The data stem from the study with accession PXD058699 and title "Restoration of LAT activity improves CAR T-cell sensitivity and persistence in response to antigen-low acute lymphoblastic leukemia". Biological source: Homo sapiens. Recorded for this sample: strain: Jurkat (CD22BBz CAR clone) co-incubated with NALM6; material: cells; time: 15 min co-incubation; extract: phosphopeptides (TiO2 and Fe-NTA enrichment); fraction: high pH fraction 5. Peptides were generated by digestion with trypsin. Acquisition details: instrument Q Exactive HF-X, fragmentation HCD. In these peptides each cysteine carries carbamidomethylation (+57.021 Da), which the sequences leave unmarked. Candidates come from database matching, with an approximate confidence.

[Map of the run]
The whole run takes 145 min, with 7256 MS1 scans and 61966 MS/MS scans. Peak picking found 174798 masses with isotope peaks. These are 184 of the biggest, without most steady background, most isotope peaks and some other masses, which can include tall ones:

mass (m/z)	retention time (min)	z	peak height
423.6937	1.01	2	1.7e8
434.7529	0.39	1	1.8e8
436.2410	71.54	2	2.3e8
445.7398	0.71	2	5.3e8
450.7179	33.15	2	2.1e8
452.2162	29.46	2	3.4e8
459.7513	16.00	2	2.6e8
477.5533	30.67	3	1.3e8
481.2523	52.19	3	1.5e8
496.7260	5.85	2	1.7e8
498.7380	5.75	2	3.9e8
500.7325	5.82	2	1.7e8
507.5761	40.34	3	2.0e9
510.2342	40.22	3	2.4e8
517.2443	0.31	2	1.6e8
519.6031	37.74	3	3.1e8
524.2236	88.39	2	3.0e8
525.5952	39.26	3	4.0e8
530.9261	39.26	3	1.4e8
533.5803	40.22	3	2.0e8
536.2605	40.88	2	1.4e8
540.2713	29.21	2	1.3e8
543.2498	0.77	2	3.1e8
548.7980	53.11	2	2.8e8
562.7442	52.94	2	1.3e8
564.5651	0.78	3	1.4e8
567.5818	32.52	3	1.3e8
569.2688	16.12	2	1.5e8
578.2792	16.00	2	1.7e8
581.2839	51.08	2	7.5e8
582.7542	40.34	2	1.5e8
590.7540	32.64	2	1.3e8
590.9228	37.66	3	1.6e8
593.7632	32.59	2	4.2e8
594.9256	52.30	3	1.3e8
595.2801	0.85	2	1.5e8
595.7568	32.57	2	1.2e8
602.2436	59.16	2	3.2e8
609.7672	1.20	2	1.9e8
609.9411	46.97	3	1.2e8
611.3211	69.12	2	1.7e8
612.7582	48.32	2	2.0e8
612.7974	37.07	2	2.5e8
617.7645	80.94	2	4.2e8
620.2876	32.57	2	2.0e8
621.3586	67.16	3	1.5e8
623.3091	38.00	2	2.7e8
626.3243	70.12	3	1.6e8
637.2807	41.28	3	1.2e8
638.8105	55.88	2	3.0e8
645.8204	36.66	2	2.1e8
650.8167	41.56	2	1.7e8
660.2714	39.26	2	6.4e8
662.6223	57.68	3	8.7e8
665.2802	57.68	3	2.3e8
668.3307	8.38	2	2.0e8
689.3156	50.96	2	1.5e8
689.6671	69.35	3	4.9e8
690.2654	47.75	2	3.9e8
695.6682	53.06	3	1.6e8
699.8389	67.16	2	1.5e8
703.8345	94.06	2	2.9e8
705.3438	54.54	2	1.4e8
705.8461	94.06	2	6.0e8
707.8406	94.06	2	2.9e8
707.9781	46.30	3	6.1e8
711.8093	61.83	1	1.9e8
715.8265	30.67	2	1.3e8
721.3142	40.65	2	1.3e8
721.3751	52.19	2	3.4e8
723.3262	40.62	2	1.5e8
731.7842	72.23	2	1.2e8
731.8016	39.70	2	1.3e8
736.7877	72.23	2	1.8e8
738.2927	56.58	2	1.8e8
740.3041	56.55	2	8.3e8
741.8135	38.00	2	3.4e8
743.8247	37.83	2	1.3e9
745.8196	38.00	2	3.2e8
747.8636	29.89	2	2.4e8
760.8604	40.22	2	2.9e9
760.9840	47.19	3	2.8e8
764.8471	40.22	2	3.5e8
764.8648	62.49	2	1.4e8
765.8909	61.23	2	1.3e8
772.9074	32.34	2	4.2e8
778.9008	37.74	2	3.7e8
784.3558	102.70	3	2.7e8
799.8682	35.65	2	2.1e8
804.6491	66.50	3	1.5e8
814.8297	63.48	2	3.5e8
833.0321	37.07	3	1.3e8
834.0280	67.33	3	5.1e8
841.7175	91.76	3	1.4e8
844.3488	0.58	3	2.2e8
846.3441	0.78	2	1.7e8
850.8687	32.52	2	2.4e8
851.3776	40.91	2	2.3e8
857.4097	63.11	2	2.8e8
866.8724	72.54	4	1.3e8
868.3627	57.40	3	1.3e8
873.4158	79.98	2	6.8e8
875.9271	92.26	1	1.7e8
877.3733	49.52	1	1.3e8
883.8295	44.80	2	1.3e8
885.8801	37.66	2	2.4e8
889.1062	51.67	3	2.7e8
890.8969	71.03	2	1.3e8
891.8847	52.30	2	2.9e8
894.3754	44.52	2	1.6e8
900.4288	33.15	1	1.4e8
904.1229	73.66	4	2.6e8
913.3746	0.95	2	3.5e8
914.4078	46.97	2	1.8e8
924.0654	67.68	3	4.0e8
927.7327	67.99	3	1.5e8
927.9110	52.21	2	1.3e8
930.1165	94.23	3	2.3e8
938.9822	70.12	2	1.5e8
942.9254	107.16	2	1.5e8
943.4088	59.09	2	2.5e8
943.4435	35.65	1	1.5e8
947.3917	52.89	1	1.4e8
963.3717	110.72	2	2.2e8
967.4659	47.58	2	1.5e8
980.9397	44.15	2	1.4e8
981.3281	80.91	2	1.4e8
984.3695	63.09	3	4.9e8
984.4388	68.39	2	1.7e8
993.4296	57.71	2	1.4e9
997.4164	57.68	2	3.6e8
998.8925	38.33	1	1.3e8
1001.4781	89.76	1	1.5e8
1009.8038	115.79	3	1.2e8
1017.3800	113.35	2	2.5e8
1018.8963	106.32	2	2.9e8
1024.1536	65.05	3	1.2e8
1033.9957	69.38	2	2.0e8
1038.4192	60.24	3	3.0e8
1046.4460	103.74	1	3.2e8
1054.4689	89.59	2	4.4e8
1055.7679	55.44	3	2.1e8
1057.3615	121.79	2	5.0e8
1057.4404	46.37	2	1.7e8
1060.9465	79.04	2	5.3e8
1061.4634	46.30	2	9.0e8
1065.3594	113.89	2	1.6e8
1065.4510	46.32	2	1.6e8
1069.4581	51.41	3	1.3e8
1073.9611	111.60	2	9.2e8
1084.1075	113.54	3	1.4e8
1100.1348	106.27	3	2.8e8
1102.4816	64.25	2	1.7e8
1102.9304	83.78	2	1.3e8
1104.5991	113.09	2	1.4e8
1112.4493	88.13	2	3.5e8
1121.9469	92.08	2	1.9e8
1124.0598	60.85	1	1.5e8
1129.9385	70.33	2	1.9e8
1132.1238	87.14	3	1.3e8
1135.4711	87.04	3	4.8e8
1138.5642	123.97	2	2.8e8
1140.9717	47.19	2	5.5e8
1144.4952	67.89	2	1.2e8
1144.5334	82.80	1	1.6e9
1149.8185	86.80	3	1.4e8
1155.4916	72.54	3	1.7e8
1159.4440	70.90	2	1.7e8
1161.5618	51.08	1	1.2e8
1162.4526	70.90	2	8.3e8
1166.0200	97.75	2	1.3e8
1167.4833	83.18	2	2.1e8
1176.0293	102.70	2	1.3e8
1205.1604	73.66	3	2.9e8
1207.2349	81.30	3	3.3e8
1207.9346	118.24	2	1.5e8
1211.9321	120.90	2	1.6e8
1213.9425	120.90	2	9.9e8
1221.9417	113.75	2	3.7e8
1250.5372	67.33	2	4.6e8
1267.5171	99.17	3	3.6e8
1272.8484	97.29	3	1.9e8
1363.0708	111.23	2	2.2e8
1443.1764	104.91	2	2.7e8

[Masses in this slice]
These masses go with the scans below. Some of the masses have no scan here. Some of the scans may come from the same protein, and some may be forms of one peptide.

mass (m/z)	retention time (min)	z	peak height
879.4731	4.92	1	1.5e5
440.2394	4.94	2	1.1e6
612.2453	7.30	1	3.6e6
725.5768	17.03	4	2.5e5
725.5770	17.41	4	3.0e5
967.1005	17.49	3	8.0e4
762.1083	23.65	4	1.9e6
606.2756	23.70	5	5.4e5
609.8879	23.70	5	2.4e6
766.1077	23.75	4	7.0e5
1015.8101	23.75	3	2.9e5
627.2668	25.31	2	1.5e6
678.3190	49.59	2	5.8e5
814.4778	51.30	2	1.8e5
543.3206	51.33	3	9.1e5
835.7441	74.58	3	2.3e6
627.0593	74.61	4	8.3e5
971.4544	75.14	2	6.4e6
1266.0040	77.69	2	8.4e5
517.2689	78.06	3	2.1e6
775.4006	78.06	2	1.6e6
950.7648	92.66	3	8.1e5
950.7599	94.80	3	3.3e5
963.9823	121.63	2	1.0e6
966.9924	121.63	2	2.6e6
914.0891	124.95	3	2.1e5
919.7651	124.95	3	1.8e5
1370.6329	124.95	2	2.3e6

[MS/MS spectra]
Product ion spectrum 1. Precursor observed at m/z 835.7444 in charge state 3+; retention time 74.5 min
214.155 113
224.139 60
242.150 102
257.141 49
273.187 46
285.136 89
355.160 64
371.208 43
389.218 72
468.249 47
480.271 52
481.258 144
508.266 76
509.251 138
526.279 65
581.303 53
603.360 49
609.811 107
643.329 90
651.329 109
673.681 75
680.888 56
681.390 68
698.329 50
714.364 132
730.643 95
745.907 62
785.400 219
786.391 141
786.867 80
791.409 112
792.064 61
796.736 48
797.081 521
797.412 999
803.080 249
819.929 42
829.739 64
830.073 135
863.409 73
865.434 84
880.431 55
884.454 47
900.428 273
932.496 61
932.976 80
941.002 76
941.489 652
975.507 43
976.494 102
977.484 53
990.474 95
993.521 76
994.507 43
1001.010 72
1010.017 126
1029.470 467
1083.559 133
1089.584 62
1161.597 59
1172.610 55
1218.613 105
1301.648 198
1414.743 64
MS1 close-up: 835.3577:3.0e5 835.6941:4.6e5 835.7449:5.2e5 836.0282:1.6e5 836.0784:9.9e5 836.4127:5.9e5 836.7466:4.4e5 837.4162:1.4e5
Fragment matches: 643.329 [y5], 714.364 [y6 +A], 785.400 [y7 +A], 900.428 [y8 +D], 1029.470 [y9 +E], 1161.597 [y10 +K(+4)], 581.303 [y10^2+], 1218.613 [y11 +G], 609.811 [y11^2+], 990.474 [y17^2+], 242.150 [b2 +QL], 389.218 [b3 +F], 526.279 [b4 +H], 880.431 [b7 +PEQ], 993.521 [b8 +L], 1301.648 [y12-H3PO4], 651.329 [y12-H3PO4^2+], 1414.743 [y13-H3PO4], 941.489 [y17-H3PO4^2+], 1010.017 [y18-H3PO4^2+], 1083.559 [y19-H3PO4^2+], 224.139 [b2-H2O], 371.208 [b3-H2O], 508.266 [b4-H2O], 509.251 [b4-NH3], 863.409 [b7-NH3], 975.507 [b8-H2O], 976.494 [b8-NH3], 1089.584 [b9-NH3], 214.155 [a2], 803.080 [precursor-H3PO4^3+], 829.739 [precursor-H2O^3+], 830.073 [precursor-NH3^3+], 257.141 [int(FH-CO)], 285.136 [int(FH)], 355.160 [int(PEQ)], 468.249 [int(PEQL)]
Proposed peptide: QLFHPEQLIT(ph)GK(+4)EDAANNYAR(+6) - 0.99

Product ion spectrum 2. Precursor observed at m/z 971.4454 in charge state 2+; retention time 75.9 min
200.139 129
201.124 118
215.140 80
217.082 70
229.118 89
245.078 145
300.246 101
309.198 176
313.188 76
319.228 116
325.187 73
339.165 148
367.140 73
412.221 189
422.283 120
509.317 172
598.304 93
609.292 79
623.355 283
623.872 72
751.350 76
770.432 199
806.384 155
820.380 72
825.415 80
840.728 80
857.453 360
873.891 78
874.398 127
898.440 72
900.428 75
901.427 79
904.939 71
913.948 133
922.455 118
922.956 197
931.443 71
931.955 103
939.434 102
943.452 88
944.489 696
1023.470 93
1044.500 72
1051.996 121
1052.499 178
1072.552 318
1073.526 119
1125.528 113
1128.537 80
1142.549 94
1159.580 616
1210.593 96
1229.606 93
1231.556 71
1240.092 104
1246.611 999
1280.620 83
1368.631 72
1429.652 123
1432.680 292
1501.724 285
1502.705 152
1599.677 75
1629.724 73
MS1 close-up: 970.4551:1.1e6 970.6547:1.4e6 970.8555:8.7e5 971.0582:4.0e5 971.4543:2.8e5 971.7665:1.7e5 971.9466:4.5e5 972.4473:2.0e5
Fragment matches: 309.198 [y2 +QR(+6)], 422.283 [y3 +L], 509.317 [y4 +S], 623.355 [y5 +N], 770.432 [y6 +F], 857.453 [y7 +S], 944.489 [y8 +S], 1072.552 [y9 +Q], 1159.580 [y10 +S], 1246.611 [y11 +S], 1432.680 [y12 +W], 1599.677 [y13 +S(ph)], 215.140 [b2 +LT], 1142.549 [y10-NH3], 1229.606 [y11-NH3], 1501.724 [y13-H3PO4], 751.350 [y13-H3PO4^2+], 325.187 [b3-H2O], 412.221 [b4-H3PO4], 598.304 [b5-H3PO4], 900.428 [b8-H3PO4], 922.455 [precursor-H3PO4^2+], 201.124 [int(SL)], 901.427 [b8-H3PO4 isotope], 922.956 [precursor-H3PO4^2+ isotope]
Proposed peptide: LTQS(ph)WSSQSSFNSLQR(+6) - 0.99

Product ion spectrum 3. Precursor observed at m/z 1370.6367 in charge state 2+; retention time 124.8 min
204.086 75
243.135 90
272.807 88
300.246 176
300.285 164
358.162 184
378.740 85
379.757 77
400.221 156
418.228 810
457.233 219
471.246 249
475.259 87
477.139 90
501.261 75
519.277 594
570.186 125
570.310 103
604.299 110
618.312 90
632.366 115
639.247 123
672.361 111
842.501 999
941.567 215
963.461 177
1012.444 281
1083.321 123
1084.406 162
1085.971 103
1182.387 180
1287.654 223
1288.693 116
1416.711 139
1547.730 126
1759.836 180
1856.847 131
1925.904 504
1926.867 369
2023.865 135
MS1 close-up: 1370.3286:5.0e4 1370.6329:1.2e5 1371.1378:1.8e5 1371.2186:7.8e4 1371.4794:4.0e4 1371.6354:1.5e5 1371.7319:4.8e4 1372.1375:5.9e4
Fragment matches: 418.228 [y4], 519.277 [y5 +T], 632.366 [y6 +L], 842.501 [y8 +PL], 941.567 [y9 +V], 1287.654 [y12 +CAD], 1416.711 [y13 +E], 1547.730 [y14 +M], 1759.836 [y16 +PD], 2023.865 [y18 +PS(ph)], 1012.444 [y18^2+], 1085.971 [y19^2+ +F], 457.233 [b4], 570.310 [b5 +L], 400.221 [y4-H2O], 501.261 [y5-H2O], 1925.904 [y18-H3PO4], 963.461 [y18-H3PO4^2+], 243.135 [int(LE)], 358.162 [int(DLE)], 471.246 [int(DLEL)], 477.139 [int(PS(ph)PD)]
Proposed peptide: VDLELFPS(ph)PDMECADVPLLTPSSK - 0.90

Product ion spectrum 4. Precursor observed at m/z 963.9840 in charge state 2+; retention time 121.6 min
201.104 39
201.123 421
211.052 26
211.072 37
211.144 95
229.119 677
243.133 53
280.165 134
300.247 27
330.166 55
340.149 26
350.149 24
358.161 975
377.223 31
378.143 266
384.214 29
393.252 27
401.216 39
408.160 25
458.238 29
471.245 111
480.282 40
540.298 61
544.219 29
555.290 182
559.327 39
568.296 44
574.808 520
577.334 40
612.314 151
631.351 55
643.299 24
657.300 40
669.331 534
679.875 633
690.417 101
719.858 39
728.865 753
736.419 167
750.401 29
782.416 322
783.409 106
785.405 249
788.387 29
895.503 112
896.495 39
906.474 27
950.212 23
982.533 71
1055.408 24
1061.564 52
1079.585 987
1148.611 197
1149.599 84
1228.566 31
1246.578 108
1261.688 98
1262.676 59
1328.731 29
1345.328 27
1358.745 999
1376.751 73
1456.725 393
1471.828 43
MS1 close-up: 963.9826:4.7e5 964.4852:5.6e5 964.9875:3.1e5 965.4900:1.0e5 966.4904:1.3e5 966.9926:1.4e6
Fragment matches: 401.216 [y3 +PER], 458.238 [y4 +G], 555.290 [y5 +P], 612.314 [y6 +G], 669.331 [y7 +G], 782.416 [y8 +L], 895.503 [y9 +L], 982.533 [y10 +S], 1079.585 [y11 +P], 540.298 [y11^2+], 1246.578 [y12 +S(ph)], 1456.725 [y14 +PL], 728.865 [y14^2+], 785.405 [y15^2+ +L], 906.474 [y17^2+ +LE], 229.119 [b2 +DL], 358.161 [b3 +E], 471.245 [b4 +L], 568.296 [b5 +P], 1061.564 [y11-H2O], 1148.611 [y12-H3PO4], 1228.566 [y12-H2O], 574.808 [y12-H3PO4^2+], 1261.688 [y13-H3PO4], 631.351 [y13-H3PO4^2+], 1358.745 [y14-H3PO4], 679.875 [y14-H3PO4^2+], 719.858 [y14-H2O^2+], 1471.828 [y15-H3PO4], 736.419 [y15-H3PO4^2+], 340.149 [b3-H2O], 750.401 [b7-H3PO4], 201.123 [a2], 330.166 [a3], 211.144 [int(LP)], 243.133 [int(LE)], 378.143 [int(PLS(ph))]
Proposed peptide: DLELPLS(ph)PSLLGGPGPER - 0.99

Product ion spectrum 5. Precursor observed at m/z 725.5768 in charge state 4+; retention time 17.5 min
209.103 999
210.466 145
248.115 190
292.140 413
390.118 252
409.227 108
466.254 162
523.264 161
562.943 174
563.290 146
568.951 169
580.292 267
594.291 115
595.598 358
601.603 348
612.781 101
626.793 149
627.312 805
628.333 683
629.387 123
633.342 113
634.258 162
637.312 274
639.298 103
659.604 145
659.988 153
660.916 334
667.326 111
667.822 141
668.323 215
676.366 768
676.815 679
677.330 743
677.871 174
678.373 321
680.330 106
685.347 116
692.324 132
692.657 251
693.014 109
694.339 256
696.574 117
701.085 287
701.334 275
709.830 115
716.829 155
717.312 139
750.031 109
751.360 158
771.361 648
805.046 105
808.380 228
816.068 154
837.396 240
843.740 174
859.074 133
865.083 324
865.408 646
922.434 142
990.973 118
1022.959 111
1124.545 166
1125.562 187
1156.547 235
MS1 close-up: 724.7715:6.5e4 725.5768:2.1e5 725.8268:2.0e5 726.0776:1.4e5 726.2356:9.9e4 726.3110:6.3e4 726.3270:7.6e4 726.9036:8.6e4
Fragment matches: 409.227 [y5], 466.254 [y6 +G], 523.264 [y7 +G], 580.292 [y8 +G], 637.312 [y9 +G], 694.339 [y10 +G], 751.360 [y11 +G], 808.380 [y12 +G], 865.408 [y13 +G], 922.434 [y14 +G], 1022.959 [y25^2+], 1156.547 [y28^2+ +PGI], 771.361 [y28^3+], 805.046 [y29^3+ +T], 837.396 [y30^3+ +P], 209.103 [b2 +AH], 390.118 [b3 +T(ph)], 990.973 [y25-CH4SO^2+], 1124.545 [y28-CH4SO^2+], 292.140 [b3-H3PO4], 701.085 [precursor-H3PO4^4+], 701.334 [precursor-H3PO4^4+ isotope]
Proposed peptide: AHT(ph)PTPGIYM(ox)GR(+6)PTHSGGGGGGGGGGGGGGGGR(+6) - 0.90

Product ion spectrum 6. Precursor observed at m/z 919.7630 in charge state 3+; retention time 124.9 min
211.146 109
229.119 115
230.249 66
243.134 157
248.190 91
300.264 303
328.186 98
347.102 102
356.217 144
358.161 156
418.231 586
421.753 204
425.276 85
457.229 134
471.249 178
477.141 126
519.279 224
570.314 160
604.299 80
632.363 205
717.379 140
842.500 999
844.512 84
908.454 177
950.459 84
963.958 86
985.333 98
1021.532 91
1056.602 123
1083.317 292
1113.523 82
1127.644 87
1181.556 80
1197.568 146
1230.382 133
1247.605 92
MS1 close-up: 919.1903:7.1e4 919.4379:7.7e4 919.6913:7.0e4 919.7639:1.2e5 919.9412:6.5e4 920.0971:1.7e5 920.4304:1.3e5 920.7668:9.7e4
Fragment matches: 418.231 [y4], 519.279 [y5 +T], 632.363 [y6 +L], 842.500 [y8 +PL], 421.753 [y8^2+], 1056.602 [y10 +DV], 1127.644 [y11 +A], 328.186 [b3 +VDL], 457.229 [b4 +E], 570.314 [b5 +L], 717.379 [b6 +F], 211.146 [int(PL)], 229.119 [int(DL)], 243.134 [int(LE)], 347.102 [int(CAD)], 356.217 [int(LEL)], 358.161 [int(DLE)], 425.276 [int(PLLT)], 471.249 [int(DLEL)], 477.141 [int(PS(ph)PD)]
Proposed peptide: VDLELFPS(ph)PDM(ox)ECADVPLLTPSSK via the M+1 peak - 0.90

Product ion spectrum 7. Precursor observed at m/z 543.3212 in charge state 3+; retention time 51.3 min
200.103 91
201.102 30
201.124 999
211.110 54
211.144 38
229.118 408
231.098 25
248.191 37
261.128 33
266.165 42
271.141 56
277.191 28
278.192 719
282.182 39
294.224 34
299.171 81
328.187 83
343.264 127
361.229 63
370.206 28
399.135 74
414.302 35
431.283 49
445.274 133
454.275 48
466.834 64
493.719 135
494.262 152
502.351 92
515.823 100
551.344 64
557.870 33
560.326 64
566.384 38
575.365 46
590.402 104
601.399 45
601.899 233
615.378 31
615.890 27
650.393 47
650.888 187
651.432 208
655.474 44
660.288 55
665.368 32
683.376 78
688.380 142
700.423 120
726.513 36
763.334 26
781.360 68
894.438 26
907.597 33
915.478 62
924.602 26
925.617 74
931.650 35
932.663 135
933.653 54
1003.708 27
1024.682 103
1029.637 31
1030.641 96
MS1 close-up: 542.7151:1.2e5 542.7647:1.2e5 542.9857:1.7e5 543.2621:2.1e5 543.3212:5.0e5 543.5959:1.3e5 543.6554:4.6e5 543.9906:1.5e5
Fragment matches: 278.192 [y2 +PR(+6)], 688.380 [y5 +PK(+4)T(ph)], 1030.641 [y8 +PLK(+4)], 515.823 [y8^2+], 551.344 [y9^2+ +A], 650.888 [y11^2+ +AQ], 700.423 [y12^2+ +V], 229.118 [b2 +DL], 328.187 [b3 +V], 361.229 [y3-H3PO4], 590.402 [y5-H3PO4], 932.663 [y8-H3PO4], 466.834 [y8-H3PO4^2+], 1003.708 [y9-H3PO4], 502.351 [y9-H3PO4^2+], 566.384 [y10-H3PO4^2+], 601.899 [y11-H3PO4^2+], 651.432 [y12-H3PO4^2+], 211.110 [b2-H2O], 201.124 [a2], 200.103 [int(AQ)], 211.144 [int(PL)], 271.141 [int(AQA)], 282.182 [int(APL)], 299.171 [int(VAQ)], 343.264 [int(PLK(+4))], 370.206 [int(VAQA)], 414.302 [int(APLK(+4))]
Proposed peptide: DLVAQAPLK(+4)PK(+4)T(ph)PR(+6) - 0.99

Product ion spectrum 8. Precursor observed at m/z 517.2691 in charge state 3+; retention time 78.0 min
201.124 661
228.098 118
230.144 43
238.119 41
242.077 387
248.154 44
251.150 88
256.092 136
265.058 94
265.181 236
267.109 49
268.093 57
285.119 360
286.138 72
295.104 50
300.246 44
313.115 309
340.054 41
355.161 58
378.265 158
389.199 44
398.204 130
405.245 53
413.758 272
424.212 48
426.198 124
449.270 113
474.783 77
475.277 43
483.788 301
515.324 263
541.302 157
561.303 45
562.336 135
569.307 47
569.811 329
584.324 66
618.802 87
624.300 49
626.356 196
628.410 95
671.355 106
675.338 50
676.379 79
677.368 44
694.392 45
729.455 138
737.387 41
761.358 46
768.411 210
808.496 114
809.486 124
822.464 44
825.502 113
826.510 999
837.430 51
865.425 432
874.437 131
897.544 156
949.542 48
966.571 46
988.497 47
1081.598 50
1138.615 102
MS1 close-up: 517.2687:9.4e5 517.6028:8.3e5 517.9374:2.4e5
Fragment matches: 265.181 [y2 +NK(+4)], 378.265 [y3 +L], 515.324 [y4 +H], 628.410 [y5 +L], 729.455 [y6 +T], 826.510 [y7 +P], 413.758 [y7^2+], 897.544 [y8 +A], 618.802 [y11^2+ +GDS(ph)], 675.338 [y12^2+ +L], 201.124 [b2 +SL], 248.154 [y2-NH3], 808.496 [y7-H2O], 809.486 [y7-NH3], 405.245 [y7-NH3^2+], 966.571 [y9-H3PO4], 483.788 [y9-H3PO4^2+], 1081.598 [y10-H3PO4], 541.302 [y10-H3PO4^2+], 1138.615 [y11-H3PO4], 569.811 [y11-H3PO4^2+], 626.356 [y12-H3PO4^2+], 251.150 [int(LH)], 286.138 [int(LGD)], 340.054 [int(GDS(ph))], 562.336 [int(PTLHL)], 676.379 [int(PTLHLN)]
Proposed peptide: SLLGDS(ph)APTLHLNK(+4) - 0.99

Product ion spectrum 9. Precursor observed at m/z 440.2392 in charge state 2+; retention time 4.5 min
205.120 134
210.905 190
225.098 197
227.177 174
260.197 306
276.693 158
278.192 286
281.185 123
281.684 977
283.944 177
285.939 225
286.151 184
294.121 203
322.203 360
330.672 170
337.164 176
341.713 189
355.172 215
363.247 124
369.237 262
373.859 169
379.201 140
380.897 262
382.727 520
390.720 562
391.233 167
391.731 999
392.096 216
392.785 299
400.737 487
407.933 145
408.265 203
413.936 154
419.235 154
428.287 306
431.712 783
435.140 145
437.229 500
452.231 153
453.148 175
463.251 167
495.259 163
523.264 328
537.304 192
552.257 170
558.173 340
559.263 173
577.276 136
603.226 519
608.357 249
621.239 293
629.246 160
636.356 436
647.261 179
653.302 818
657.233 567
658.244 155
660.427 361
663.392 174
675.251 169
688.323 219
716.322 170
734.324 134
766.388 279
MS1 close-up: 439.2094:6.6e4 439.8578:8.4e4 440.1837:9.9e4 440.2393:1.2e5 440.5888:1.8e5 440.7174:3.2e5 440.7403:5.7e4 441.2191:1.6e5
Fragment matches: 322.203 [y3 +GNK(+4)], 437.229 [y4 +D], 552.257 [y5 +D], 653.302 [y6 +T], 766.388 [y7 +L], 227.177 [b2 +LL]
Proposed peptide: LLTDDGNK(+4) - 0.85

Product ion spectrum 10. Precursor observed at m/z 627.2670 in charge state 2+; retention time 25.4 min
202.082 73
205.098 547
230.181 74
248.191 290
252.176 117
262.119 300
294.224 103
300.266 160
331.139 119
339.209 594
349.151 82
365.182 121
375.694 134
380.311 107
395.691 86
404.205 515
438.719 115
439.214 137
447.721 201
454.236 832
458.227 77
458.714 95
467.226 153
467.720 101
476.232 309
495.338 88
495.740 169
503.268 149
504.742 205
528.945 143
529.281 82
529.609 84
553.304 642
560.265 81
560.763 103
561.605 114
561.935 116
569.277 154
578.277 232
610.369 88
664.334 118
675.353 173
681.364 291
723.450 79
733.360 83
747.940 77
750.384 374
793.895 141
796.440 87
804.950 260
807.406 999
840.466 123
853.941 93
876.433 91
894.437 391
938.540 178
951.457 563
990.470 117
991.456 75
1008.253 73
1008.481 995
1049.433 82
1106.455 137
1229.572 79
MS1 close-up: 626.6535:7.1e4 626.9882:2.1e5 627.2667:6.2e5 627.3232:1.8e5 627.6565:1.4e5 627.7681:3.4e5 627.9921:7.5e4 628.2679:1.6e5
Fragment matches: 252.176 [y2 +AR(+6)], 339.209 [y3 +S], 454.236 [y4 +D], 553.304 [y5 +V], 681.364 [y6 +Q], 1049.433 [y10], 1106.455 [y11 +G], 205.098 [b2 +FG], 262.119 [b3 +G], 349.151 [b4 +S], 664.334 [y6-NH3], 750.384 [y7-H3PO4], 375.694 [y7-H3PO4^2+], 807.406 [y8-H3PO4], 404.205 [y8-H3PO4^2+], 894.437 [y9-H3PO4], 447.721 [y9-H3PO4^2+], 951.457 [y10-H3PO4], 476.232 [y10-H3PO4^2+], 1008.481 [y11-H3PO4], 504.742 [y11-H3PO4^2+], 331.139 [b4-H2O], 578.277 [precursor-H3PO4^2+], 202.082 [int(GGS)]
Proposed peptide: FGGSGS(ph)QVDSAR(+6) - 0.99

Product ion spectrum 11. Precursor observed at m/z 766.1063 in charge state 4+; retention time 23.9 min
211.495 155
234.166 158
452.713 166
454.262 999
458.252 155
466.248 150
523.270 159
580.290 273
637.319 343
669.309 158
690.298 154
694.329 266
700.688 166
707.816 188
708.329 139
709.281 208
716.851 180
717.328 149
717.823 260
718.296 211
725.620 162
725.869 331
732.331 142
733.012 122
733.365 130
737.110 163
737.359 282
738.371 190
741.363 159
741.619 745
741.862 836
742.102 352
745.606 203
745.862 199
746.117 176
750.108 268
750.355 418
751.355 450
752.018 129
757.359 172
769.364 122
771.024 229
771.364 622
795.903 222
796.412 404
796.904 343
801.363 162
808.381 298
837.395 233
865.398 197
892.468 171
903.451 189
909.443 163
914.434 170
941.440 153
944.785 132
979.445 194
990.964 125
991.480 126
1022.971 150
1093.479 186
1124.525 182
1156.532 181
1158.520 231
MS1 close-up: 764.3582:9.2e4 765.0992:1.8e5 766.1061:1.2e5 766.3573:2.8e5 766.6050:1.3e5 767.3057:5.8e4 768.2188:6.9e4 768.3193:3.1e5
Compared with scan 5, the neutral mass is about 162.12 Da heavier. The peaks in common include that scan's y10, y11, y12, y13, y25^2+, y28^2+, y28^3+ and y30^3+.
Fragment matches: 466.248 [y6], 523.270 [y7 +G], 580.290 [y8 +G], 637.319 [y9 +G], 694.329 [y10 +G], 751.355 [y11 +G], 808.381 [y12 +G], 865.398 [y13 +G], 979.445 [y15 +GG], 1093.479 [y17 +GG], 1022.971 [y25^2+], 1156.532 [y28^2+ +PGI], 771.364 [y28^3+], 837.395 [y30^3+ +PT], 707.816 [y32^4+ +HT(ph)], 234.166 [b2 +R(+6)A], 452.713 [b8^2+], 941.440 [b16^2+], 733.012 [b21^3+], 752.018 [b22^3+ +G], 771.024 [b23^3+ +G], 990.964 [y25-CH4SO^2+], 454.262 [b4-H3PO4], 732.331 [b6-H2O], 892.468 [b16-H3PO4^2+], 741.619 [precursor-H3PO4^4+], 750.108 [precursor-CH4SO^4+], 750.355 [precursor-CH4SO^4+ isotope]
Proposed peptide: R(+6)AHT(ph)PTPGIYM(ox)GR(+6)PTHSGGGGGGGGGGGGGGGGR(+6) - 0.85; or R(+6)AHTPT(ph)PGIYM(ox)GR(+6)PTHSGGGGGGGGGGGGGGGGR(+6) - 0.05
These differ only in where the modification sits.

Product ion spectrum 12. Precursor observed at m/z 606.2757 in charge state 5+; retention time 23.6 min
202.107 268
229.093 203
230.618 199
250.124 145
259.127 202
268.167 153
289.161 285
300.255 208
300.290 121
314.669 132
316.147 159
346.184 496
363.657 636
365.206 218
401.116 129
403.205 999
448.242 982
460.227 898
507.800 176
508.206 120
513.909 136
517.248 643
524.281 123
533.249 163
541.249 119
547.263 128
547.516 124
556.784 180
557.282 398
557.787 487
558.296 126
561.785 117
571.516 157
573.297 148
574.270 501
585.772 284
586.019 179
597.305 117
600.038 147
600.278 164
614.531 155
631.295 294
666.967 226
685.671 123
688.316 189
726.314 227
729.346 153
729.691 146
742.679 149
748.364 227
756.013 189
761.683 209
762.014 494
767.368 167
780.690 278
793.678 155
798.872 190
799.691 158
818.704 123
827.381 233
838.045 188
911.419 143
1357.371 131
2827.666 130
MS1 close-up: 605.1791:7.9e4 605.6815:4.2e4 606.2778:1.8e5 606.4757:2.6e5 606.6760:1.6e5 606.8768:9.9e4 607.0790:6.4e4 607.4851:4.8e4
Fragment matches: 289.161 [y3 +GGR], 346.184 [y4 +G], 403.205 [y5 +G], 202.107 [y5^2+], 460.227 [y6 +G], 230.618 [y6^2+], 517.248 [y7 +G], 259.127 [y7^2+], 574.270 [y8 +G], 631.295 [y9 +G], 316.147 [y9^2+], 688.316 [y10 +G], 762.014 [y28^3+], 365.206 [b3 +RAH], 742.679 [b22^3+], 761.683 [b23^3+ +G], 780.690 [b24^3+ +G], 799.691 [b25^3+ +G], 818.704 [b26^3+ +G], 448.242 [b4-H3PO4], 726.314 [b6-H2O], 363.657 [b6-H2O^2+], 229.093 [int(GGGG)], 268.167 [int(PGI)]
Proposed peptide: RAHT(ph)PTPGIYMGRPTHSGGGGGGGGGGGGGGGGR - 0.85

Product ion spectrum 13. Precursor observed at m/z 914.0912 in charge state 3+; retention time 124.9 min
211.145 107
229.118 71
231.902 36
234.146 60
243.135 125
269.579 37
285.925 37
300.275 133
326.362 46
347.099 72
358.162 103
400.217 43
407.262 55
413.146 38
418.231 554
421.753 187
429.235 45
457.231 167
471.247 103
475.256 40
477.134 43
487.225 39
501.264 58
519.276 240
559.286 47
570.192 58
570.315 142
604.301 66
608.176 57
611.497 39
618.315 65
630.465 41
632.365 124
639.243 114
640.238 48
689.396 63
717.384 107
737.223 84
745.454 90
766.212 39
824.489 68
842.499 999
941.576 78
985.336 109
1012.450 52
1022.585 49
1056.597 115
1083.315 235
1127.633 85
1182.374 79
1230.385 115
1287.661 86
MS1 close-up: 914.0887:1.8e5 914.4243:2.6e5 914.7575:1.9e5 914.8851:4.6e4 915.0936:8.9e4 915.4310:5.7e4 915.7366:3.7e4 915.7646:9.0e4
Same neutral mass as scan 3, in a different charge state and at about the same time. Shared peaks include scan 3's b5, y4, y5, y6, y8, y9, y12 and y18^2+.
Fragment matches: 234.146 [y2 +SK], 418.231 [y4 +PS], 519.276 [y5 +T], 632.365 [y6 +L], 745.454 [y7 +L], 842.499 [y8 +P], 421.753 [y8^2+], 941.576 [y9 +V], 1056.597 [y10 +D], 1127.633 [y11 +A], 1287.661 [y12 +C], 1012.450 [y18^2+], 457.231 [b4], 570.315 [b5 +L], 717.384 [b6 +F], 400.217 [y4-H2O], 501.264 [y5-H2O], 824.489 [y8-H2O], 429.235 [a4], 211.145 [int(PL)], 229.118 [int(DL)], 243.135 [int(LE)], 358.162 [int(DLE)], 471.247 [int(DLEL)], 608.176 [int(PS(ph)PDM)], 737.223 [int(PS(ph)PDME)]
Proposed peptide: VDLELFPS(ph)PDMECADVPLLTPSSK - 0.99

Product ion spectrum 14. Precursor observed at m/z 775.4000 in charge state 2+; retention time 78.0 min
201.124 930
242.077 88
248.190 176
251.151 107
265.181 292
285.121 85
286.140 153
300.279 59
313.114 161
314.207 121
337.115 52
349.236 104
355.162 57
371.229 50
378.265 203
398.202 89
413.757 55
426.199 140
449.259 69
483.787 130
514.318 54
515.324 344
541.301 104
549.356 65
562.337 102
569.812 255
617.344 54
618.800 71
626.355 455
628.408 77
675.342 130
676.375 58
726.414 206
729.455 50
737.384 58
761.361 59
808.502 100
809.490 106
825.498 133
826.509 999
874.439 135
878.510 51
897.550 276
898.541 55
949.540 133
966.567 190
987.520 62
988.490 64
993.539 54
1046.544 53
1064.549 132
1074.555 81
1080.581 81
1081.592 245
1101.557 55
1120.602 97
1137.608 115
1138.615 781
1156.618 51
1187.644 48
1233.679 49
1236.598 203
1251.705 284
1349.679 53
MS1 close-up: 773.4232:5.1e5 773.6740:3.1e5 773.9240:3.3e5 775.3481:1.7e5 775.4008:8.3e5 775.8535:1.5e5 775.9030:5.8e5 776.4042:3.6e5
The same neutral mass as scan 8, at another charge and at about the same time. Shared peaks include scan 8's y4, y5, y6, y7, y7^2+, y8, y11^2+ and y12^2+.
Fragment matches: 265.181 [y2 +NK(+4)], 378.265 [y3 +L], 515.324 [y4 +H], 628.408 [y5 +L], 729.455 [y6 +T], 826.509 [y7 +P], 413.757 [y7^2+], 897.550 [y8 +A], 1064.549 [y9 +S(ph)], 1236.598 [y11 +GD], 618.800 [y11^2+], 1349.679 [y12 +L], 675.342 [y12^2+], 201.124 [b2 +SL], 314.207 [b3 +L], 371.229 [b4 +G], 808.502 [y7-H2O], 809.490 [y7-NH3], 966.567 [y9-H3PO4], 483.787 [y9-H3PO4^2+], 1081.592 [y10-H3PO4], 541.301 [y10-H3PO4^2+], 1138.615 [y11-H3PO4], 569.812 [y11-H3PO4^2+], 1251.705 [y12-H3PO4], 626.355 [y12-H3PO4^2+], 1074.555 [b11-H3PO4], 1187.644 [b12-H3PO4], 726.414 [precursor-H3PO4^2+], 251.151 [int(LH)], 286.140 [int(LGD)], 562.337 [int(PTLHL)], 676.375 [int(PTLHLN)]
Proposed peptide: SLLGDS(ph)APTLHLNK(+4) - 0.99

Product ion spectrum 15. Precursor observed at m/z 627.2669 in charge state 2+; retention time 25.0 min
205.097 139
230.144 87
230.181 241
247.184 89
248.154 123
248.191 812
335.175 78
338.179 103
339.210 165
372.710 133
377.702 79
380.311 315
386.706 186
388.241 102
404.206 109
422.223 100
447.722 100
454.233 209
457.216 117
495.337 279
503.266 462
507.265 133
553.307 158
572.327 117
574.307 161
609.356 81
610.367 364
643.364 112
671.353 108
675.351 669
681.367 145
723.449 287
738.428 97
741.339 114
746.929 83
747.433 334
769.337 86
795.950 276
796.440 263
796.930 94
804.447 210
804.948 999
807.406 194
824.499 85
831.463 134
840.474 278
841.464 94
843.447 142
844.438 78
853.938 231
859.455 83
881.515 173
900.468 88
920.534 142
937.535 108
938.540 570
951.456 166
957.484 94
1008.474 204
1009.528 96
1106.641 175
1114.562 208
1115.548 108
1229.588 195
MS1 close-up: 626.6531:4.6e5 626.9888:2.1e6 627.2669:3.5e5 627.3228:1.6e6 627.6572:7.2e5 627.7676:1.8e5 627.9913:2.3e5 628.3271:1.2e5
Same precursor as scan 10 and at about the same time. Shared peaks include that scan's b2, y3, y4, y5 and y6.
Fragment matches: 339.210 [y3 +SAR(+6)], 454.233 [y4 +D], 553.307 [y5 +V], 681.367 [y6 +Q], 205.097 [b2 +FG], 807.406 [y8-H3PO4], 404.206 [y8-H3PO4^2+], 447.722 [y9-H3PO4^2+], 951.456 [y10-H3PO4], 1008.474 [y11-H3PO4]
Proposed peptide: FGGSGS(ph)QVDSAR(+6) - 0.85; or FGGS(ph)GSQVDSAR(+6) - 0.05
These differ only in where the modification sits.

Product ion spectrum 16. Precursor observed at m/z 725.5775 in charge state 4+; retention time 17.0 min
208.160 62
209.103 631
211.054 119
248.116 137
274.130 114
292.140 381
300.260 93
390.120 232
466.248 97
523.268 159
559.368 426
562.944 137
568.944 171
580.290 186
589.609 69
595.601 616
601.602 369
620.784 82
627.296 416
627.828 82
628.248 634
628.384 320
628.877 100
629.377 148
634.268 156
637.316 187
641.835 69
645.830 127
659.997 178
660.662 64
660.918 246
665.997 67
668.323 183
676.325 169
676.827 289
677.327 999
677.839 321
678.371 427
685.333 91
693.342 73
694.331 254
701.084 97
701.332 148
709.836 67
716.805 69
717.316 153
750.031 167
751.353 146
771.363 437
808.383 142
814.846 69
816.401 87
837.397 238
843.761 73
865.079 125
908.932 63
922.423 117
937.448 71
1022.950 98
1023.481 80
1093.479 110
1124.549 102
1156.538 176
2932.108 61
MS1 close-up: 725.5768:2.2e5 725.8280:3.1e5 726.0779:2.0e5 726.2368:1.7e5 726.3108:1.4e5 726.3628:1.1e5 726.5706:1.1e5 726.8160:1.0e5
The same precursor as scan 5 and at about the same time. Recurring here: scan 5's y10, y11, y12, y14, y25^2+, y28^2+, y28^3+ and y30^3+.
Fragment matches: 466.248 [y6], 523.268 [y7 +G], 580.290 [y8 +G], 637.316 [y9 +G], 694.331 [y10 +G], 751.353 [y11 +G], 808.383 [y12 +G], 922.423 [y14 +GG], 1093.479 [y17 +GGG], 1022.950 [y25^2+], 1156.538 [y28^2+ +PGI], 771.363 [y28^3+], 837.397 [y30^3+ +PT], 209.103 [b2 +AH], 390.120 [b3 +T(ph)], 1124.549 [y28-CH4SO^2+], 292.140 [b3-H3PO4], 701.084 [precursor-H3PO4^4+], 701.332 [precursor-H3PO4^4+ isotope]
Proposed peptide: AHT(ph)PTPGIYM(ox)GR(+6)PTHSGGGGGGGGGGGGGGGGR(+6) - 0.90

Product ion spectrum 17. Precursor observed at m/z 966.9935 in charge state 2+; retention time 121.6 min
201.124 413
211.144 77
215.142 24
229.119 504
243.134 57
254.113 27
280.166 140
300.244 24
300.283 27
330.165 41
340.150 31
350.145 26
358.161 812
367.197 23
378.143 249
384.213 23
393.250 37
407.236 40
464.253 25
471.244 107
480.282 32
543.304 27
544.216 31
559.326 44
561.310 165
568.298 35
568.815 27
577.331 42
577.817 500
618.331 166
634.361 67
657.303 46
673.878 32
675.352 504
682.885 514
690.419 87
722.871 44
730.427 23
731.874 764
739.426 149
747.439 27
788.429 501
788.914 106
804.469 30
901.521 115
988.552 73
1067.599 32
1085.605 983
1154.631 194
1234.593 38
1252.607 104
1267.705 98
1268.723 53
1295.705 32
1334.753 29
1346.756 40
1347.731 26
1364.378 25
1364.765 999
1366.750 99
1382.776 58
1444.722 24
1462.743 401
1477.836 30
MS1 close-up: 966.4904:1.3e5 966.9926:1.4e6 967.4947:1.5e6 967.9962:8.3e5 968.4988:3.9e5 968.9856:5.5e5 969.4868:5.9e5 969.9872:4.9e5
Compared with scan 4, the neutral mass is about 6.02 Da heavier. Shared peaks include scan 4's b2, b3, b4 and b5. Shifted by that mass: scan 4's y3 to 407.236, y4 to 464.253, y5 to 561.310, y6 to 618.331, y7 to 675.352.
Fragment matches: 407.236 [y3 +PER(+6)], 464.253 [y4 +G], 561.310 [y5 +P], 618.331 [y6 +G], 675.352 [y7 +G], 788.429 [y8 +L], 901.521 [y9 +L], 988.552 [y10 +S], 1085.605 [y11 +P], 543.304 [y11^2+], 1252.607 [y12 +S(ph)], 1462.743 [y14 +PL], 731.874 [y14^2+], 229.119 [b2 +DL], 358.161 [b3 +E], 471.244 [b4 +L], 568.298 [b5 +P], 1067.599 [y11-H2O], 1154.631 [y12-H3PO4], 1234.593 [y12-H2O], 577.817 [y12-H3PO4^2+], 1267.705 [y13-H3PO4], 634.361 [y13-H3PO4^2+], 1364.765 [y14-H3PO4], 1444.722 [y14-H2O], 682.885 [y14-H3PO4^2+], 722.871 [y14-H2O^2+], 1477.836 [y15-H3PO4], 739.426 [y15-H3PO4^2+], 340.150 [b3-H2O], 201.124 [a2], 330.165 [a3], 211.144 [int(LP)], 243.134 [int(LE)], 378.143 [int(PLS(ph))]
Proposed peptide: DLELPLS(ph)PSLLGGPGPER(+6) - 0.99

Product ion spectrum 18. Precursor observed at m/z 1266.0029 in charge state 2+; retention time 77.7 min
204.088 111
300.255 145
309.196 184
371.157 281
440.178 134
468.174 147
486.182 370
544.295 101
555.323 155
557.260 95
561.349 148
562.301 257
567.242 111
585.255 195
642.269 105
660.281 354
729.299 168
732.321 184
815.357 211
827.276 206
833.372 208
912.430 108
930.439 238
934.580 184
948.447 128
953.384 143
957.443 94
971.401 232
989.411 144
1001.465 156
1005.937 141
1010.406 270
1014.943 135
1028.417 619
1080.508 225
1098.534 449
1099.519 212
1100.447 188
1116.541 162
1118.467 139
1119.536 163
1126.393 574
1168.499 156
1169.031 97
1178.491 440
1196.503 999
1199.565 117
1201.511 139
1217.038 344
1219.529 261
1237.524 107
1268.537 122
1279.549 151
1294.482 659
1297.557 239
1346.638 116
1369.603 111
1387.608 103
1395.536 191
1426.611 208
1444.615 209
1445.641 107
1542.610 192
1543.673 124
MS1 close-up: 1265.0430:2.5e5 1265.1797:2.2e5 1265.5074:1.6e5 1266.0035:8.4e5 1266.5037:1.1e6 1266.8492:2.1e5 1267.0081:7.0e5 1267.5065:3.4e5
Fragment matches: 309.196 [y2 +QR(+6)], 827.276 [y6], 1126.393 [y9 +PSD], 1294.482 [y11 +PA], 1395.536 [y12 +T], 1542.610 [y13 +F], 660.281 [b7], 989.411 [b10 +DDV], 1237.524 [b12 +FT], 562.301 [y5-H3PO4], 729.299 [y6-H3PO4], 1028.417 [y9-H3PO4], 1196.503 [y11-H3PO4], 1297.557 [y12-H3PO4], 1444.615 [y13-H3PO4], 1543.673 [y14-H3PO4], 1014.943 [y19-H3PO4^2+], 642.269 [b7-H2O], 971.401 [b10-H2O], 1118.467 [b11-H2O], 1219.529 [b12-H2O], 1387.608 [b14-H2O], 371.157 [int(PGTD)], 486.182 [int(PGTDD)], 585.255 [int(PGTDDV)]
Proposed peptide: ETSSPGTDDVFTPAPSDS(ph)PS(ph)SQR(+6) - 0.80; or ETSSPGTDDVFTPAPSDS(ph)PSS(ph)QR(+6) - 0.10
These differ only in where the modification sits.

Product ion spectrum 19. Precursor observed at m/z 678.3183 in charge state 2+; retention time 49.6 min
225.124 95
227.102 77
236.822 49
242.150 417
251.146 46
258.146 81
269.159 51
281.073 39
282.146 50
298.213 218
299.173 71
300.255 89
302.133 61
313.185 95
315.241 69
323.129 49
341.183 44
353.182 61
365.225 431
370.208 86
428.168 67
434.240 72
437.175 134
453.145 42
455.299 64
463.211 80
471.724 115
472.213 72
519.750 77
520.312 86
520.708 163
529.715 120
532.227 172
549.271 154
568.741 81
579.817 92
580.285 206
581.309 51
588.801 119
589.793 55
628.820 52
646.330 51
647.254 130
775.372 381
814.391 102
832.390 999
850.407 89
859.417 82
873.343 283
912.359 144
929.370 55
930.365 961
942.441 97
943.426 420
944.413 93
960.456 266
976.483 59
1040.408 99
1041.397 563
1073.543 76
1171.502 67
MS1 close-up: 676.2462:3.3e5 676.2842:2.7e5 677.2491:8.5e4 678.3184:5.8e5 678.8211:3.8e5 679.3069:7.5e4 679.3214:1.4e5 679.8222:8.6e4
Fragment matches: 365.225 [y3 +PSR(+6)], 532.227 [y4 +S(ph)], 647.254 [y5 +D], 873.343 [y7 +PE], 437.175 [y7^2+], 930.365 [y8 +G], 529.715 [y9^2+ +Q], 1171.502 [y10 +I], 298.213 [b3 +LAI], 251.146 [y2-NH3], 434.240 [y4-H3PO4], 549.271 [y5-H3PO4], 775.372 [y7-H3PO4], 428.168 [y7-H2O^2+], 832.390 [y8-H3PO4], 912.359 [y8-H2O], 1040.408 [y9-H2O], 1041.397 [y9-NH3], 520.708 [y9-H2O^2+], 227.102 [int(PE)], 242.150 [int(IQ)], 299.173 [int(IQG)], 313.185 [int(AIQ)], 370.208 [int(AIQG)]
Proposed peptide: LAIQGPEDS(ph)PSR(+6) - 0.95

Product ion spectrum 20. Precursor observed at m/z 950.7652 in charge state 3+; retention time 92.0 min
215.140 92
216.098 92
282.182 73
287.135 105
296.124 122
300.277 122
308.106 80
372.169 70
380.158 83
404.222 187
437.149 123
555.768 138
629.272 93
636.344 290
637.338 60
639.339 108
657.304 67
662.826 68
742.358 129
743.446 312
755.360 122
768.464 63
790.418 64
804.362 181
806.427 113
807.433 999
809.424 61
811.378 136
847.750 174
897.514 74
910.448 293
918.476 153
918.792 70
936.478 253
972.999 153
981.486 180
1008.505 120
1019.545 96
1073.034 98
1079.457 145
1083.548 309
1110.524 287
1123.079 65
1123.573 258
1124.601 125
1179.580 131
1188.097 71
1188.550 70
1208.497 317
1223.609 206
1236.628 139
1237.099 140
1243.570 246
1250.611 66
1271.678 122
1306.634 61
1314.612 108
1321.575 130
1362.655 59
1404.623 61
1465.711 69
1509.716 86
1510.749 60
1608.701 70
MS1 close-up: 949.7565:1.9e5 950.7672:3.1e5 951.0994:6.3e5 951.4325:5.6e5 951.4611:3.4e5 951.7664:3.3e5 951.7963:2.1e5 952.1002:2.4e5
Fragment matches: 639.339 [y5], 807.433 [y7 +PA], 404.222 [y7^2+], 936.478 [y8 +E], 1083.548 [y9 +F], 1243.570 [y10 +C], 1314.612 [y11 +A], 372.169 [b3 +AYH], 629.272 [b5 +EQ], 742.358 [b6 +L], 1079.457 [b9 +S(ph)VA], 1208.497 [b10 +E], 1321.575 [b11 +I], 804.362 [b14^2+ +TNA], 790.418 [y7-NH3], 918.476 [y8-H2O], 1019.545 [y9-CH4SO], 1179.580 [y10-CH4SO], 1250.611 [y11-CH4SO], 1465.711 [y13-CH4SO], 811.378 [b7-H3PO4], 910.448 [b8-H3PO4], 981.486 [b9-H3PO4], 1110.524 [b10-H3PO4], 555.768 [b10-H3PO4^2+], 1223.609 [b11-H3PO4], 1404.623 [b12-H2O], 662.826 [b12-H3PO4^2+], 1509.716 [b14-H3PO4], 755.360 [b14-H3PO4^2+], 215.140 [int(IT)], 216.098 [int(TN)], 287.135 [int(TNA)], 308.106 [int(CF)], 380.158 [int(LS(ph)V)], 437.149 [int(CFE)], 657.304 [int(PANQM(ox)V)]
Proposed peptide: AYHEQLS(ph)VAEITNACFEPANQM(ox)VK(+4) - 0.99

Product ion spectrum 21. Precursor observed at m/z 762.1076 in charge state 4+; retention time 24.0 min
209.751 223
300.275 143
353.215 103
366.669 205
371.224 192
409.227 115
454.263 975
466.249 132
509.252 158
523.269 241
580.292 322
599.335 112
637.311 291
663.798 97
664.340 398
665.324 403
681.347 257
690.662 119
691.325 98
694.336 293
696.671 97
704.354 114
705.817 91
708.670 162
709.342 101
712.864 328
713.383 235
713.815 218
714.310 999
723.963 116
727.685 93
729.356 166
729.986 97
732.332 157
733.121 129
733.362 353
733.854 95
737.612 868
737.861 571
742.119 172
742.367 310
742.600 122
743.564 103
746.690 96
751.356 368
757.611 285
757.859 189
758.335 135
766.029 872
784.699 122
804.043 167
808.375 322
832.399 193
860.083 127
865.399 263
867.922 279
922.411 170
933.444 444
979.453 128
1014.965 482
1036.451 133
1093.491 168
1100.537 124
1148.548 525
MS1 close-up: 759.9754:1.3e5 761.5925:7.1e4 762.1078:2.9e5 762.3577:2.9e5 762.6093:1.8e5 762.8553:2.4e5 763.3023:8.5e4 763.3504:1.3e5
Against scan 11, this peptide measures about 15.99 Da lighter. The peaks in common include that scan's y8, y9, y10, y11, y12, y13, y15 and y17. Shifted by that mass, divided by the ion's charge: that scan's b16^2+ to 933.444, b21^3+ to 727.685, b22^3+ to 746.690, y25^2+ to 1014.965, y28^2+ to 1148.548.
Fragment matches: 409.227 [y5], 466.249 [y6 +G], 523.269 [y7 +G], 580.292 [y8 +G], 637.311 [y9 +G], 694.336 [y10 +G], 751.356 [y11 +G], 808.375 [y12 +G], 865.399 [y13 +G], 922.411 [y14 +G], 979.453 [y15 +G], 1036.451 [y16 +G], 1093.491 [y17 +G], 758.335 [y21^2+], 867.922 [y23^2+ +GR(+6)], 1014.965 [y25^2+ +YM], 1148.548 [y28^2+ +PGI], 766.029 [y28^3+], 371.224 [b3 +R(+6)AH], 509.252 [b9^2+], 933.444 [b16^2+], 708.670 [b20^3+], 727.685 [b21^3+ +G], 746.690 [b22^3+ +G], 784.699 [b24^3+ +GG], 353.215 [b3-H2O], 454.263 [b4-H3PO4], 732.332 [b6-H2O], 366.669 [b6-H2O^2+], 737.612 [precursor-H3PO4^4+], 757.611 [precursor-H2O^4+], 757.859 [precursor-NH3^4+], 737.861 [precursor-H3PO4^4+ isotope]
Proposed peptide: R(+6)AHT(ph)PTPGIYMGR(+6)PTHSGGGGGGGGGGGGGGGGR(+6) - 0.95

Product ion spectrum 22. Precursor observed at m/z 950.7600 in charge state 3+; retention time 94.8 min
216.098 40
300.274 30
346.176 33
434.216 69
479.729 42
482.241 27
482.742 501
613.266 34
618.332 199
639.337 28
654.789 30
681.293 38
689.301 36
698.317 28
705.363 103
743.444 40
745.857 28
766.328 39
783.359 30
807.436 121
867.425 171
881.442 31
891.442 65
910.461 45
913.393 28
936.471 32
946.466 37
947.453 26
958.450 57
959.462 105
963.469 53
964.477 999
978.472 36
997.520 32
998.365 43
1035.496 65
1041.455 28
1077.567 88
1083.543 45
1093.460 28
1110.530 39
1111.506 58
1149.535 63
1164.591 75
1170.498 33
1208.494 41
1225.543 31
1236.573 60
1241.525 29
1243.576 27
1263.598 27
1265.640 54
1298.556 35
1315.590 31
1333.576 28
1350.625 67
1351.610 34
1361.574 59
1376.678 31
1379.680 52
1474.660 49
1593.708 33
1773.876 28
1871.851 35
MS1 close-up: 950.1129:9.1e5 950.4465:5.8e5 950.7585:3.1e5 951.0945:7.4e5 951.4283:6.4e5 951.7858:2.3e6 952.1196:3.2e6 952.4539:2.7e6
The same precursor as scan 20, but 3 min later. Shared peaks include scan 20's b10, y5, y7, y8, y9 and y10.
Fragment matches: 639.337 [y5], 807.436 [y7 +PA], 936.471 [y8 +E], 1083.543 [y9 +F], 1243.576 [y10 +C], 1111.506 [y19^2+], 1208.494 [b10], 1225.543 [y10-H2O], 1110.530 [b10-H3PO4]
Proposed peptide: AYHEQLS(ph)VAEITNACFEPANQM(ox)VK(+4) - 0.75; or AY(ph)HEQLSVAEITNACFEPANQM(ox)VK(+4) - 0.10
These differ only in where the modification sits.

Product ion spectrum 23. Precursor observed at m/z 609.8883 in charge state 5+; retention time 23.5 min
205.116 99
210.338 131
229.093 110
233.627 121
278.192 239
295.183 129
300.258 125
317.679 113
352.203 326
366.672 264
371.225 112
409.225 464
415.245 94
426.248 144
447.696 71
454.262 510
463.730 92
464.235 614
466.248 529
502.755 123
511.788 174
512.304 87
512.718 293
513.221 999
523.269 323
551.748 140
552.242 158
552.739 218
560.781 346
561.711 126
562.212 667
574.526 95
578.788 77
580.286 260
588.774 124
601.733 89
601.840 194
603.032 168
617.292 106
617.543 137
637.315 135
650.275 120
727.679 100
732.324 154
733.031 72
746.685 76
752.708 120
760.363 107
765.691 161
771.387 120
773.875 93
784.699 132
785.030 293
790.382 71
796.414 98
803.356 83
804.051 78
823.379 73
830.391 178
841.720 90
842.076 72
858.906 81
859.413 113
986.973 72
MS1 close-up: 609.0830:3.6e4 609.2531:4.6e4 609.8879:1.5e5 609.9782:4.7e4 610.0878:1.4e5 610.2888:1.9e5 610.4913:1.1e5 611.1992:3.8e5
The same neutral mass as scan 21, in a different charge state. Shared peaks include scan 21's b21^3+, b22^3+, b24^3+, y5, y6, y7, y8 and y9.
Fragment matches: 295.183 [y3 +GGR(+6)], 352.203 [y4 +G], 409.225 [y5 +G], 205.116 [y5^2+], 466.248 [y6 +G], 233.627 [y6^2+], 523.269 [y7 +G], 580.286 [y8 +G], 637.315 [y9 +G], 371.225 [b3 +R(+6)AH], 552.242 [b4 +T(ph)], 727.679 [b21^3+], 746.685 [b22^3+ +G], 765.691 [b23^3+ +G], 784.699 [b24^3+ +G], 841.720 [b27^3+ +GGG], 650.275 [y19-H2O^2+], 830.391 [y22-H2O^2+], 858.906 [y23-H2O^2+], 859.413 [y23-NH3^2+], 454.262 [b4-H3PO4], 732.324 [b6-H2O], 366.672 [b6-H2O^2+], 229.093 [int(GGGG)], 785.030 [b24^3+ isotope]
Proposed peptide: R(+6)AHT(ph)PTPGIYMGR(+6)PTHSGGGGGGGGGGGGGGGGR(+6) - 0.85

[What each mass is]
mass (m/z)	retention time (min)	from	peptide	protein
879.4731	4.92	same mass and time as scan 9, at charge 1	LLTDDGNK(+4)	PSMD2
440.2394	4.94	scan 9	LLTDDGNK(+4)	PSMD2
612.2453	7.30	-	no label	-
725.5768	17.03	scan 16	AHT(ph)PTPGIYM(ox)GR(+6)PTHSGGGGGGGGGGGGGGGGR(+6)	TRA2A
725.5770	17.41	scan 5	AHT(ph)PTPGIYM(ox)GR(+6)PTHSGGGGGGGGGGGGGGGGR(+6)	TRA2A
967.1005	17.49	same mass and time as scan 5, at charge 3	AHT(ph)PTPGIYM(ox)GR(+6)PTHSGGGGGGGGGGGGGGGGR(+6)	TRA2A
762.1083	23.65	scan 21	R(+6)AHT(ph)PTPGIYMGR(+6)PTHSGGGGGGGGGGGGGGGGR(+6)	TRA2A
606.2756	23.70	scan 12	RAHT(ph)PTPGIYMGRPTHSGGGGGGGGGGGGGGGGR	TRA2A
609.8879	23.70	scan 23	R(+6)AHT(ph)PTPGIYMGR(+6)PTHSGGGGGGGGGGGGGGGGR(+6)	TRA2A
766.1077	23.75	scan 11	R(+6)AHT(ph)PTPGIYM(ox)GR(+6)PTHSGGGGGGGGGGGGGGGGR(+6) (site uncertain)	TRA2A
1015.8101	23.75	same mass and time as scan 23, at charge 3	R(+6)AHT(ph)PTPGIYMGR(+6)PTHSGGGGGGGGGGGGGGGGR(+6)	TRA2A
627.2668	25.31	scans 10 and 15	FGGSGS(ph)QVDSAR(+6)	PSMD2
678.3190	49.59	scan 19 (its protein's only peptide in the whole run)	LAIQGPEDS(ph)PSR(+6)	MLF2 (rests on one peptide)
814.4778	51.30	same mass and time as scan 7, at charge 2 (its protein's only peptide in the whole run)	DLVAQAPLK(+4)PK(+4)T(ph)PR(+6)	MTA2 (rests on one peptide)
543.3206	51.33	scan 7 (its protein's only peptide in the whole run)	DLVAQAPLK(+4)PK(+4)T(ph)PR(+6)	MTA2 (rests on one peptide)
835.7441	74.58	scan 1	QLFHPEQLIT(ph)GK(+4)EDAANNYAR(+6)	TUBA1A (or a close relative)
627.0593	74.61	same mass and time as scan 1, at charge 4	QLFHPEQLIT(ph)GK(+4)EDAANNYAR(+6)	TUBA1A (or a close relative)
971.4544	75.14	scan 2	LTQS(ph)WSSQSSFNSLQR(+6)	ETS1
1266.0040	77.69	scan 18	ETSSPGTDDVFTPAPSDS(ph)PS(ph)SQR(+6) (site uncertain)	SLC9A1
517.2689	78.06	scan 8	SLLGDS(ph)APTLHLNK(+4)	AGFG1
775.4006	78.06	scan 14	SLLGDS(ph)APTLHLNK(+4)	AGFG1
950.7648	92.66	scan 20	AYHEQLS(ph)VAEITNACFEPANQM(ox)VK(+4)	TUBA1A (or a close relative)
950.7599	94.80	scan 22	AYHEQLS(ph)VAEITNACFEPANQM(ox)VK(+4) (site uncertain)	TUBA1A (or a close relative)
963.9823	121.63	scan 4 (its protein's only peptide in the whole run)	DLELPLS(ph)PSLLGGPGPER	ELK1 (rests on one peptide)
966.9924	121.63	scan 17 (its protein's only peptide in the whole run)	DLELPLS(ph)PSLLGGPGPER(+6)	ELK1 (rests on one peptide)
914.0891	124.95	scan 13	VDLELFPS(ph)PDMECADVPLLTPSSK	ETS1
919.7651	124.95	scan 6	VDLELFPS(ph)PDM(ox)ECADVPLLTPSSK via the M+1 peak	ETS1
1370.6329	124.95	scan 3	VDLELFPS(ph)PDMECADVPLLTPSSK	ETS1

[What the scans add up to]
- Scans 1, 20 and 22: 2 peptides of Tubulin alpha-1A chain (TUBA1A, Q71U36). These scans cover residues 85-105 and 281-304 of its 451 residues. Each could also come from a close relative.
- Scans 2, 3, 6 and 13: 2 peptides of Protein C-ets-1 (ETS1, P14921). These scans cover residues 19-42 and 264-279 of its 441 residues.
- Scans 5, 11, 12, 16, 21 and 23: 2 peptides of Transformer-2 protein homolog alpha (TRA2A, Q13595). These scans cover residues 199-232 of its 282 residues.
- Scans 9, 10 and 15: 2 peptides of 26S proteasome non-ATPase regulatory subunit 2 (PSMD2, Q13200). These scans cover residues 358-369 and 390-397 of its 908 residues.